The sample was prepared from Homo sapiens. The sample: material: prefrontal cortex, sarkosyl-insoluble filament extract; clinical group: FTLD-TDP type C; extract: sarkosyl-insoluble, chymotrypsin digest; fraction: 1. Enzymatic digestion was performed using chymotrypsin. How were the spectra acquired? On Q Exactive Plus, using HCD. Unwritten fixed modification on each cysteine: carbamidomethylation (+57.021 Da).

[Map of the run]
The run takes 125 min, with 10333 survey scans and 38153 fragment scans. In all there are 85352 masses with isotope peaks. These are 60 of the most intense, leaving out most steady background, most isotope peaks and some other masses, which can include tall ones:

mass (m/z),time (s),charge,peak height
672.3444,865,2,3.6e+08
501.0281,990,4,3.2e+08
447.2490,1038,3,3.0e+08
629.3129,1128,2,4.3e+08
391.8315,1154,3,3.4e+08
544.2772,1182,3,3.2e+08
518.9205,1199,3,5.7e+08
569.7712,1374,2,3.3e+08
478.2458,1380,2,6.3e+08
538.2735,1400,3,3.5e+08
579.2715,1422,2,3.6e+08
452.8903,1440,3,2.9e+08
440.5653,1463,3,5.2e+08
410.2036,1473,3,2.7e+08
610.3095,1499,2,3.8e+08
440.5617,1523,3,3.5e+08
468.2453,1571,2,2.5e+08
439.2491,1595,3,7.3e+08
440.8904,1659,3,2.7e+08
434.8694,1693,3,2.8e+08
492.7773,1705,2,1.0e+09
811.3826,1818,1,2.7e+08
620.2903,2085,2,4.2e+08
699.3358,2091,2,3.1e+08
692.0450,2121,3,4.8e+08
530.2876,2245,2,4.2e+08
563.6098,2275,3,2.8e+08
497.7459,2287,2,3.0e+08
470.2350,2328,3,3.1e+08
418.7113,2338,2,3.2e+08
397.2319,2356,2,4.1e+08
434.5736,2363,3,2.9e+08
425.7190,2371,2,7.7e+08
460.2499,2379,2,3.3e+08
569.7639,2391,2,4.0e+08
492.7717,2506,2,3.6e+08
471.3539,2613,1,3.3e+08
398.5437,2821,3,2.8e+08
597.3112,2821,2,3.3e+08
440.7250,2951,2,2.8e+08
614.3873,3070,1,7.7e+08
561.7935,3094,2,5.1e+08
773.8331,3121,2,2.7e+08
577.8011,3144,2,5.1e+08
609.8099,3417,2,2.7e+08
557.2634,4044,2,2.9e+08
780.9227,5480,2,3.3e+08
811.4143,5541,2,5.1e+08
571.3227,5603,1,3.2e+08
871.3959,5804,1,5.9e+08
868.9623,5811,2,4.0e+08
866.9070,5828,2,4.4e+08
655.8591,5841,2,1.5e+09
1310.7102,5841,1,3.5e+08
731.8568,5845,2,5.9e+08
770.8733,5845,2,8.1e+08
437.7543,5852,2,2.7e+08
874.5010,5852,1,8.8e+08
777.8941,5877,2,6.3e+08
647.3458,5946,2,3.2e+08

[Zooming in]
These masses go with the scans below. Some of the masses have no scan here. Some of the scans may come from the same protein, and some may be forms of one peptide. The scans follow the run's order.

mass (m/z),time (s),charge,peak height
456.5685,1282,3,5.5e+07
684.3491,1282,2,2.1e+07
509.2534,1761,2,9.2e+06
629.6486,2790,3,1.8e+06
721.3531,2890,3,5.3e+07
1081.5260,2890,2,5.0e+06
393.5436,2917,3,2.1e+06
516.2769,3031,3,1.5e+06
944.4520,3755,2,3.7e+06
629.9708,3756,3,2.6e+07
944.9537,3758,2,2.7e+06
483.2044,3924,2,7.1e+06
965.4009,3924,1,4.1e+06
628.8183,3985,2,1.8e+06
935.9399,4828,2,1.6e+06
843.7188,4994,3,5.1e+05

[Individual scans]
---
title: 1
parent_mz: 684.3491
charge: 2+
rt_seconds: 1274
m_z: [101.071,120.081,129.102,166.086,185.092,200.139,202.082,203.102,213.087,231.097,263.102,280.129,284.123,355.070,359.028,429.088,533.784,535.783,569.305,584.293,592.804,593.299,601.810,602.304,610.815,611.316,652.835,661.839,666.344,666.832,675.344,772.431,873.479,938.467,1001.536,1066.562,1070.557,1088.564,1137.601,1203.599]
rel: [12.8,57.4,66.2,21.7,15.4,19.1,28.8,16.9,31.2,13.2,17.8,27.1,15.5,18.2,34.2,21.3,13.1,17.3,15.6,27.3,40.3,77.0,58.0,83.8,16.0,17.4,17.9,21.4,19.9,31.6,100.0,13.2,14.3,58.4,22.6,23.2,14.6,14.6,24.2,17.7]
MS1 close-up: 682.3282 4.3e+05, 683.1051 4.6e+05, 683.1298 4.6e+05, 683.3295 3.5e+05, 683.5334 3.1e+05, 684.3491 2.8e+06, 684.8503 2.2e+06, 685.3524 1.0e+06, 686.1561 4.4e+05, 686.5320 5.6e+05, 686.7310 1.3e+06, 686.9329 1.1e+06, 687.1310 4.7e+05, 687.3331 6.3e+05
Candidate sequences:
* ETAKSRVTQSNF: 0.99
Source protein: Non-selective voltage-gated ion channel VDAC1 (VDAC1, P21796)
Matched peaks: [(101.071, "immonium Q"), (120.081, "immonium F"), (166.086, "y1"), (200.139, "int. AK"), (202.082, "int. SN"), (203.102, "a2"), (213.087, "b2-H2O"), (231.097, "b2"), (263.102, "y2-NH3"), (280.129, "y2"), (284.123, "b3-H2O"), (533.784, "y9 2+"), (535.783, "b10-H2O 2+"), (569.305, "y10 2+"), (592.804, "b11-H2O 2+"), (593.299, "b11-NH3 2+"), (601.810, "b11 2+"), (611.316, "y11-NH3 2+"), (675.344, "p-H2O 2+"), (772.431, "b7"), (873.479, "b8"), (938.467, "y8"), (1001.536, "b9"), (1066.562, "y9"), (1070.557, "b10-H2O"), (1088.564, "b10"), (1137.601, "y10")]

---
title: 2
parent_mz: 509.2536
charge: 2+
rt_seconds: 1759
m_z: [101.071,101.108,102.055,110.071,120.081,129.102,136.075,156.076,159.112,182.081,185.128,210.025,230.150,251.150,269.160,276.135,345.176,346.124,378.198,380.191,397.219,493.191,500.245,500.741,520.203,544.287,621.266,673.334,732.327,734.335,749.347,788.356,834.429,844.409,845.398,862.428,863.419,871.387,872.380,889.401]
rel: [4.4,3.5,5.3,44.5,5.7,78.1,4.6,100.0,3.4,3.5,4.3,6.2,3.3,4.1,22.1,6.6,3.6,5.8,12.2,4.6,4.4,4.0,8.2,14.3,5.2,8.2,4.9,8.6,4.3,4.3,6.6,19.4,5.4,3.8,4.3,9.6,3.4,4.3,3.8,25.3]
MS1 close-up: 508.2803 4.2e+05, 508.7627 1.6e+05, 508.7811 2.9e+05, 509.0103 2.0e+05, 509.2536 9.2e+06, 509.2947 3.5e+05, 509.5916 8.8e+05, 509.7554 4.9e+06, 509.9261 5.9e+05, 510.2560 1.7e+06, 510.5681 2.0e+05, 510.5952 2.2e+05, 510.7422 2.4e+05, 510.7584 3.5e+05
Candidate sequences:
* KTDEFQLH: 0.99
Source protein: Non-selective voltage-gated ion channel VDAC1 (VDAC1, P21796)
Matched peaks: [(101.071, "immonium Q"), (101.108, "a1"), (102.055, "immonium E"), (110.071, "immonium H"), (120.081, "immonium F"), (156.076, "y1"), (230.150, "b2"), (251.150, "y2-H2O"), (269.160, "y2"), (276.135, "int. FQ"), (345.176, "b3"), (346.124, "int. TDE"), (380.191, "y3-NH3"), (397.219, "y3"), (493.191, "int. TDEF"), (500.245, "p-H2O 2+"), (500.741, "p-NH3 2+"), (520.203, "int. DEFQ"), (544.287, "y4"), (673.334, "y5"), (749.347, "b6"), (788.356, "y6"), (834.429, "a7"), (845.398, "b7-NH3"), (862.428, "b7"), (871.387, "y7-H2O"), (872.380, "y7-NH3"), (889.401, "y7")]

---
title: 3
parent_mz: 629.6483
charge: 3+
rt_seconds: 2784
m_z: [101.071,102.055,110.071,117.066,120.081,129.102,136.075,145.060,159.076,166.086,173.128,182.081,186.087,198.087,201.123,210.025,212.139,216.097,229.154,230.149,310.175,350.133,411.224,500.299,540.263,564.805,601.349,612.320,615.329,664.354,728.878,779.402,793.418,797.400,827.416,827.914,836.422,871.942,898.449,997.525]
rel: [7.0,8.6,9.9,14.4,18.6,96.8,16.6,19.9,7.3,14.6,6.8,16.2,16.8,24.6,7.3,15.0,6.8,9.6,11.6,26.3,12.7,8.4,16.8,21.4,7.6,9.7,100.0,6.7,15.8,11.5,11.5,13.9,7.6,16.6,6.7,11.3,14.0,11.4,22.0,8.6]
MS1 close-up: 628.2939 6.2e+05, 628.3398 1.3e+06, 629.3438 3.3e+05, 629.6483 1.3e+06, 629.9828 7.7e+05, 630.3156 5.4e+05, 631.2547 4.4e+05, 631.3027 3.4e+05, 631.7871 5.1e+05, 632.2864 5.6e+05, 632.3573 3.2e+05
Candidate sequences:
* GSANTETTKVTGSLETKY: 0.99
Source protein: Non-selective voltage-gated ion channel VDAC1 (VDAC1, P21796)
Matched peaks: [(102.055, "immonium E"), (117.066, "a2"), (136.075, "immonium Y"), (145.060, "b2"), (182.081, "y1"), (198.087, "b3-H2O"), (216.097, "b3"), (310.175, "y2"), (411.224, "y3"), (540.263, "y4"), (664.354, "y12 2+"), (728.878, "y13 2+"), (779.402, "y14 2+"), (797.400, "y7"), (827.416, "y15-H2O 2+"), (827.914, "y15-NH3 2+"), (836.422, "y15 2+"), (871.942, "y16 2+"), (898.449, "y8"), (997.525, "y9")]

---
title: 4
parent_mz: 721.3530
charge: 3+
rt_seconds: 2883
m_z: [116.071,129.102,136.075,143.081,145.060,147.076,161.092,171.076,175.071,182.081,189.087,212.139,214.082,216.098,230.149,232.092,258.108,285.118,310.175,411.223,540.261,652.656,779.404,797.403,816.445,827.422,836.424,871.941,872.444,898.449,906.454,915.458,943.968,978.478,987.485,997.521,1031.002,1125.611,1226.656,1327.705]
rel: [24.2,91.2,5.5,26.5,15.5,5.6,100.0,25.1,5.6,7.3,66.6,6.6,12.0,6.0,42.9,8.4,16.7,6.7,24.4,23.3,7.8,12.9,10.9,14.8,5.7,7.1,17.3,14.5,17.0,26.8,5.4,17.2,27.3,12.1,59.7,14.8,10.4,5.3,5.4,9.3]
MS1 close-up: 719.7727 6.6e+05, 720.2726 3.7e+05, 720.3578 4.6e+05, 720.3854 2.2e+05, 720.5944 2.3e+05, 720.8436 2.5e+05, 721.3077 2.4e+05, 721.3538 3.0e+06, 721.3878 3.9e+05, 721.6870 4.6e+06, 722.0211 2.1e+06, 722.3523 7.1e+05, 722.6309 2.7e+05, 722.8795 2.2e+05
Relative to scan 3, this peptide measures about 275.11 Da heavier. Recurring here: scan 3's y3, y4, y7, y8, y9, y14 2+, y15 2+ and y16 2+.
Candidate sequences:
* TSSGSANTETTKVTGSLETKY: 0.99
Source protein: Non-selective voltage-gated ion channel VDAC1 (VDAC1, P21796)
Matched peaks: [(136.075, "immonium Y"), (145.060, "int. SG"), (147.076, "y2-NH3 2+"), (161.092, "a2"), (171.076, "b2-H2O"), (175.071, "int. SS"), (182.081, "y1"), (189.087, "b2"), (212.139, "int. TK-H2O"), (214.082, "int. SSG-H2O"), (216.098, "int. NT"), (230.149, "int. TK"), (232.092, "int. SSG"), (258.108, "b3-H2O"), (310.175, "y2"), (411.223, "y3"), (540.261, "y4"), (779.404, "y14 2+"), (797.403, "y7"), (827.422, "y15-H2O 2+"), (836.424, "y15 2+"), (871.941, "y16 2+"), (872.444, "y16 2+ iso1"), (898.449, "y8"), (906.454, "y17-H2O 2+"), (915.458, "y17 2+"), (943.968, "y18 2+"), (978.478, "y19-H2O 2+"), (987.485, "y19 2+"), (997.521, "y9"), (1031.002, "y20 2+"), (1125.611, "y10"), (1226.656, "y11"), (1327.705, "y12")]

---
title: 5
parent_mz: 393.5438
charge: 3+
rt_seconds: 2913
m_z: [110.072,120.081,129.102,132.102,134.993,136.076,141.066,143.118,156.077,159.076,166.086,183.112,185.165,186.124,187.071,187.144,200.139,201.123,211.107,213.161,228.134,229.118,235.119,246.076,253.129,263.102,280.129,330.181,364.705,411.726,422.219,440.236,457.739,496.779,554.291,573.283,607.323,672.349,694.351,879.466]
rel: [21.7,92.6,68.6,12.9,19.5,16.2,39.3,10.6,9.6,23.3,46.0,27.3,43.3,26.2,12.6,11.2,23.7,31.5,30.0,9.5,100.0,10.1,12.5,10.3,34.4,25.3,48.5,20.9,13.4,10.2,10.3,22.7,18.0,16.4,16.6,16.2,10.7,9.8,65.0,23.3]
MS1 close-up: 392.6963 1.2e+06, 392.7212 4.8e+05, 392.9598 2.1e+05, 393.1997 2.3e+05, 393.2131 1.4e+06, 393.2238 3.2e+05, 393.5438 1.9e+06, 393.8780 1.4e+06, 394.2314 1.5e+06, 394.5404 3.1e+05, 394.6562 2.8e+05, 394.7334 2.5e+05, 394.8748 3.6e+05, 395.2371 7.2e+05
Candidate sequences:
* ADLGKSARDVF: 0.99
Source protein: Non-selective voltage-gated ion channel VDAC1 (VDAC1, P21796)
Matched peaks: [(120.081, "immonium F"), (159.076, "a2"), (166.086, "y1"), (187.071, "b2"), (411.726, "y7 2+"), (440.236, "y8 2+"), (457.739, "b9 2+"), (496.779, "y9 2+"), (554.291, "y10 2+"), (607.323, "y5"), (694.351, "y6"), (879.466, "y8")]

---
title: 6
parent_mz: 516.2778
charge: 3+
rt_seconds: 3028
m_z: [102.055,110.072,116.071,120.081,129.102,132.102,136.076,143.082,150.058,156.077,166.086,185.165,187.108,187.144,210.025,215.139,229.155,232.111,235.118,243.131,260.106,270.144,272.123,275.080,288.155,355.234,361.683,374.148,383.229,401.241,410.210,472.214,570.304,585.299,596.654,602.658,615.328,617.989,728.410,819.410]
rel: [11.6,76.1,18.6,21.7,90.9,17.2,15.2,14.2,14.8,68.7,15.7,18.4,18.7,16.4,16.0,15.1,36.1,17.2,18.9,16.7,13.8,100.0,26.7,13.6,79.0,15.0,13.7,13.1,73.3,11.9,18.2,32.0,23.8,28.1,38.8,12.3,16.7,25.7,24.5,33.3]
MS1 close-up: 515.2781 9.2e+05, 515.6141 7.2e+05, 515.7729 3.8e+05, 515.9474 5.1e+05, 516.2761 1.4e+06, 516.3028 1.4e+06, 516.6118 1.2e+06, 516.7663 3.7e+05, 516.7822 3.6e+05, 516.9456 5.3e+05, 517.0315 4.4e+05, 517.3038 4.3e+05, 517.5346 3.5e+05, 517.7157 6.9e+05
Candidate sequences:
* KNCVILPHIGSATH: 0.90
Source protein: Glyoxylate reductase/hydroxypyruvate reductase (GRHPR, Q9UBQ7)
Matched peaks: [(110.072, "immonium H"), (156.077, "y1"), (361.683, "y7 2+"), (374.148, "int. NCV"), (410.210, "y8 2+"), (472.214, "y5"), (585.299, "y6"), (615.328, "b5"), (728.410, "b6"), (819.410, "y8")]

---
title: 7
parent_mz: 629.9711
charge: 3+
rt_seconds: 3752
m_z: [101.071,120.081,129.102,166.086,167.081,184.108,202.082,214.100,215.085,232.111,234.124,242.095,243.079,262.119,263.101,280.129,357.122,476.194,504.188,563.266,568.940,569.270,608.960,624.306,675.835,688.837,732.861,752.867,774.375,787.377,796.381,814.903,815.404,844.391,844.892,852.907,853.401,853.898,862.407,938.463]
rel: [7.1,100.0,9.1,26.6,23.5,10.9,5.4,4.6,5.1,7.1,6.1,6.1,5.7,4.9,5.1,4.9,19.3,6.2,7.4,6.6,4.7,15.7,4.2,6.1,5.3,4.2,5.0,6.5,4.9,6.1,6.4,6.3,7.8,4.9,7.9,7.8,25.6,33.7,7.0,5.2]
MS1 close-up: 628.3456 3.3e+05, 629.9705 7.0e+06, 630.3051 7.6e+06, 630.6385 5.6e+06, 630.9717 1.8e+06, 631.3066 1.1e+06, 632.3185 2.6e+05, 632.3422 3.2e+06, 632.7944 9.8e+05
Compared with scan 1, the neutral mass is about 520.21 Da heavier. Recurring here: that scan's y1, y2 and y8.
Candidate sequences:
* QMNFETAKSRVTQSNF: 0.90
Source protein: Non-selective voltage-gated ion channel VDAC1 (VDAC1, P21796)
Matched peaks: [(101.071, "a1"), (120.081, "immonium F"), (166.086, "y1"), (202.082, "int. SN"), (232.111, "a2"), (242.095, "b2-H2O"), (243.079, "b2-NH3"), (262.119, "y2-H2O"), (263.101, "y2-NH3"), (280.129, "y2"), (357.122, "b3-NH3"), (504.188, "b4-NH3"), (624.306, "p-NH3 3+"), (675.835, "y12-NH3 2+"), (688.837, "b12-NH3 2+"), (752.867, "b13-NH3 2+"), (796.381, "b14-NH3 2+"), (814.903, "y14 2+"), (815.404, "y14 2+ iso1"), (852.907, "b15-H2O 2+"), (853.401, "b15-NH3 2+"), (853.898, "b15-NH3 2+ iso1"), (938.463, "y8")]

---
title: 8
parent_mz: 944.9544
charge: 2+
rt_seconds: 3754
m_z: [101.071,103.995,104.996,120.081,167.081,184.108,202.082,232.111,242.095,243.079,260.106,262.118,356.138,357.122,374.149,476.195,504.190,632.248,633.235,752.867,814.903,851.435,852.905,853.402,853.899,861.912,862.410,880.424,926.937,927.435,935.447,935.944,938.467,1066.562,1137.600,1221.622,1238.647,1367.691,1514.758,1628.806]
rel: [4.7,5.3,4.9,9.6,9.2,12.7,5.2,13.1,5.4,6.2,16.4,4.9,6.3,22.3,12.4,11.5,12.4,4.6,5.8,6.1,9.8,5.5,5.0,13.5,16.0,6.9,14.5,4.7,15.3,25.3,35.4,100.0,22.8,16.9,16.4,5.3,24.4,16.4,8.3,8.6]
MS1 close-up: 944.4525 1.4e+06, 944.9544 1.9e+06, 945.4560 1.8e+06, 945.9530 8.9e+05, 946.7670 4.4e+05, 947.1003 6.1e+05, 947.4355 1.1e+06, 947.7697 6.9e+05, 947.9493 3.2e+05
Candidate sequences:
* QMNFETAKSRVTQSNF selected as M+1: 0.99
Source protein: Non-selective voltage-gated ion channel VDAC1 (VDAC1, P21796)
Matched peaks: [(101.071, "a1"), (120.081, "immonium F"), (202.082, "int. SN"), (232.111, "a2"), (242.095, "b2-H2O"), (243.079, "b2-NH3"), (260.106, "b2"), (262.118, "y2-H2O"), (356.138, "b3-H2O"), (357.122, "b3-NH3"), (374.149, "b3"), (504.190, "b4-NH3"), (632.248, "b5-H2O"), (633.235, "b5-NH3"), (752.867, "b13-NH3 2+"), (814.903, "y14 2+"), (851.435, "y7"), (852.905, "b15-H2O 2+"), (853.402, "b15-NH3 2+"), (853.899, "b15-NH3 2+ iso1"), (861.912, "b15 2+"), (862.410, "b15 2+ iso1"), (880.424, "y15 2+"), (935.447, "p-H2O 2+"), (935.944, "p-NH3 2+"), (938.467, "y8"), (1066.562, "y9"), (1137.600, "y10"), (1221.622, "y11-NH3"), (1238.647, "y11"), (1367.691, "y12"), (1514.758, "y13"), (1628.806, "y14")]

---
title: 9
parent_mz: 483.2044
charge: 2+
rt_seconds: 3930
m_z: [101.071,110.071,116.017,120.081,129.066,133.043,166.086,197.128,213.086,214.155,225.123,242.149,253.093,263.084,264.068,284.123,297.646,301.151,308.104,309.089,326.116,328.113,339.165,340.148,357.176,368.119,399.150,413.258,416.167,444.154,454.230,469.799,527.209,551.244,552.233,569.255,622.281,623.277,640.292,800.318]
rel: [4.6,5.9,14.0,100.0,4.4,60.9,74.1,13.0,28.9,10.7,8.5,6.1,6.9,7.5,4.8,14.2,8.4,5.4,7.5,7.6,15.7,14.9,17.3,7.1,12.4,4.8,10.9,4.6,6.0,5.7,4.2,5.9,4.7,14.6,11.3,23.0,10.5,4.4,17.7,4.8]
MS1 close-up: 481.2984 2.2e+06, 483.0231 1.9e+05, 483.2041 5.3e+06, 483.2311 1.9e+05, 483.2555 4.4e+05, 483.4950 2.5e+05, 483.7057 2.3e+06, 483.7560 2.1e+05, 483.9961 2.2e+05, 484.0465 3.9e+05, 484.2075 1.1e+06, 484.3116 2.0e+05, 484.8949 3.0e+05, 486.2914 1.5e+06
Candidate sequences:
* QIDPDACF: 0.99
Source protein: Non-selective voltage-gated ion channel VDAC1 (VDAC1, P21796)
Matched peaks: [(101.071, "a1"), (120.081, "immonium F"), (133.043, "immonium C(cam)"), (166.086, "y1"), (213.086, "int. DP"), (214.155, "a2"), (225.123, "b2-NH3"), (242.149, "b2"), (284.123, "int. PDA"), (308.104, "y2-H2O"), (326.116, "y2"), (328.113, "int. DPD"), (339.165, "b3-H2O"), (340.148, "b3-NH3"), (357.176, "b3"), (399.150, "int. DPDA"), (444.154, "int. PDAC"), (454.230, "b4"), (551.244, "b5-H2O"), (552.233, "b5-NH3"), (569.255, "b5"), (622.281, "b6-H2O"), (640.292, "b6"), (800.318, "b7")]

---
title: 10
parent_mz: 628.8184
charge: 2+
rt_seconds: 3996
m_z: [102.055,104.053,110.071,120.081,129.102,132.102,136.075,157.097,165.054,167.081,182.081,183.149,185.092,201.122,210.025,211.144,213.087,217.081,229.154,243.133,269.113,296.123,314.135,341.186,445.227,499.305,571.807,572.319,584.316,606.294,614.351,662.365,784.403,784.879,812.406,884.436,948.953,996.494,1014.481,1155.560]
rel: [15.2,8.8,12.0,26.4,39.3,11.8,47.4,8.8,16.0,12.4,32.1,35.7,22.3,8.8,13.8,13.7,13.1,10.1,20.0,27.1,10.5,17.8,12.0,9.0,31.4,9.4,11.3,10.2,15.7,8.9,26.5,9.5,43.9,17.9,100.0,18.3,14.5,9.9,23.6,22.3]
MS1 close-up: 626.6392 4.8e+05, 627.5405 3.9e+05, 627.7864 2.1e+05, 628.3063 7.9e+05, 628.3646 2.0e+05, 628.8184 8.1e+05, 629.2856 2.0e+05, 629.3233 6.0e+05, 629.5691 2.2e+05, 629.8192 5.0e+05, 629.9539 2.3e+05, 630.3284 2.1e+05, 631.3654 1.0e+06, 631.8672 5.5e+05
Candidate sequences:
* AGLRGEPMPSEL: 0.90
Source protein: Glyoxylate reductase/hydroxypyruvate reductase (GRHPR, Q9UBQ7)
Matched peaks: [(102.055, "immonium E"), (104.053, "immonium M"), (132.102, "y1"), (243.133, "y2-H2O"), (296.123, "int. PSE-H2O"), (314.135, "int. PSE"), (341.186, "b7 2+"), (445.227, "y4"), (584.316, "b6"), (812.406, "b8"), (996.494, "b10")]

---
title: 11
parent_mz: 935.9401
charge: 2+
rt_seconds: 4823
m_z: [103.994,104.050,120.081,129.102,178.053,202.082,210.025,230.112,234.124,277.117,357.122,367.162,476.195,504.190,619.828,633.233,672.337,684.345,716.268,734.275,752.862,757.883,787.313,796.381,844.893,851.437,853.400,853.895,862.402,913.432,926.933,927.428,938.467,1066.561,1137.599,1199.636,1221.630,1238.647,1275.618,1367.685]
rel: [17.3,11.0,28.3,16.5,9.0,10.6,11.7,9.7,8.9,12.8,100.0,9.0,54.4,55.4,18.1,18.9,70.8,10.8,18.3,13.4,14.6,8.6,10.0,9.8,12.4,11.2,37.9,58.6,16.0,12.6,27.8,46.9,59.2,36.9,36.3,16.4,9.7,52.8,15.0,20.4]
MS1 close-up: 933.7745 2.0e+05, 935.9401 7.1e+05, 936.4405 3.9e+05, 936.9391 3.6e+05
Against scan 1, this peptide measures about 503.18 Da heavier. The peaks in common include scan 1's y8, y9 and y10. Shifted by that mass, divided by the ion's charge: that scan's b2 to 734.275 (b6 here), b7 to 1275.618 (b11 here), b11 2+ to 853.400 (b15 2+ here).
Candidate sequences:
* [Gln->pyro-Glu]-QMNFETAKSRVTQSNF: 0.99
Source protein: Non-selective voltage-gated ion channel VDAC1 (VDAC1, P21796)
Matched peaks: [(120.081, "immonium F"), (202.082, "int. SN"), (230.112, "int. TQ"), (277.117, "int. FE"), (357.122, "b3"), (367.162, "y3"), (476.195, "a4"), (504.190, "b4"), (619.828, "y11 2+"), (633.233, "b5"), (684.345, "y12 2+"), (716.268, "b6-H2O"), (734.275, "b6"), (752.862, "b13 2+"), (757.883, "y13 2+"), (787.313, "b7-H2O"), (796.381, "b14 2+"), (844.893, "b15-NH3 2+"), (851.437, "y7"), (853.400, "b15 2+"), (853.895, "b15 2+ iso1"), (926.933, "p-H2O 2+"), (927.428, "p-NH3 2+"), (938.467, "y8"), (1066.561, "y9"), (1137.599, "y10"), (1221.630, "y11-NH3"), (1238.647, "y11"), (1275.618, "b11"), (1367.685, "y12")]

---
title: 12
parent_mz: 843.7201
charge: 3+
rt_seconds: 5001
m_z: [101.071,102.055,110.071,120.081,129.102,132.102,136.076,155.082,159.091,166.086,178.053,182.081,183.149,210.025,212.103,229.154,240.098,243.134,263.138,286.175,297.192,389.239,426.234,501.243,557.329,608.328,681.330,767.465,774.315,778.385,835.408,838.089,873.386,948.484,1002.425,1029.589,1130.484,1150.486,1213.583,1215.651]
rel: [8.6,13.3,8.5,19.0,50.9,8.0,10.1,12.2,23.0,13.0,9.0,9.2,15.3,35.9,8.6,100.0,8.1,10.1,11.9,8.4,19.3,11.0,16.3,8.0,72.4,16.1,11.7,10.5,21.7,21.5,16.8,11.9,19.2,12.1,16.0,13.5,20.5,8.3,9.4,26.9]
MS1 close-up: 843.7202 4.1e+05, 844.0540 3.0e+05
Candidate sequences:
* ARAADCEVEQWDSDEPIPAKEL: 0.90
Source protein: Glyoxylate reductase/hydroxypyruvate reductase (GRHPR, Q9UBQ7)
Matched peaks: [(101.071, "immonium Q"), (102.055, "immonium E"), (132.102, "y1"), (159.091, "immonium W"), (243.134, "y2-H2O"), (297.192, "int. PAK"), (389.239, "y3"), (426.234, "int. PAKE"), (557.329, "y5"), (767.465, "y7"), (774.315, "b7"), (873.386, "b8"), (1002.425, "b9"), (1130.484, "b10"), (1213.583, "y11")]

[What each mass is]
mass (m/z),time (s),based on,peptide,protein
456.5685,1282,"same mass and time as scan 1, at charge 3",ETAKSRVTQSNF,VDAC1
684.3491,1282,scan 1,ETAKSRVTQSNF,VDAC1
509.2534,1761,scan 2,KTDEFQLH,VDAC1
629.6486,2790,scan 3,GSANTETTKVTGSLETKY,VDAC1
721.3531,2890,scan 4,TSSGSANTETTKVTGSLETKY,VDAC1
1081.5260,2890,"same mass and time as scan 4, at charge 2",TSSGSANTETTKVTGSLETKY,VDAC1
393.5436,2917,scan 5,ADLGKSARDVF,VDAC1
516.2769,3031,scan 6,KNCVILPHIGSATH,GRHPR
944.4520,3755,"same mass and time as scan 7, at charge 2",QMNFETAKSRVTQSNF,VDAC1
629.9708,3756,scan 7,QMNFETAKSRVTQSNF,VDAC1
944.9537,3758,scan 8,QMNFETAKSRVTQSNF selected as M+1,VDAC1
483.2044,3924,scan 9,QIDPDACF,VDAC1
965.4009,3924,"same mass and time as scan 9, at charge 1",QIDPDACF,VDAC1
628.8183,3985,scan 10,AGLRGEPMPSEL,GRHPR
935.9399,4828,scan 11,[Gln->pyro-Glu]-QMNFETAKSRVTQSNF,VDAC1
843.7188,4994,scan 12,ARAADCEVEQWDSDEPIPAKEL,GRHPR

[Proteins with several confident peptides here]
- Scans 1, 2, 3, 4, 5, 7, 8, 9 and 11: 7 peptides of Non-selective voltage-gated ion channel VDAC1 (VDAC1, P21796). These scans cover residues 8-18, 42-62, 154-169, 174-181 and 226-233 of its 283 residues.
- Scans 6, 10 and 12: 3 peptides of Glyoxylate reductase/hydroxypyruvate reductase (GRHPR, Q9UBQ7). These scans cover residues 24-45, 286-299 and 315-326 of its 328 residues.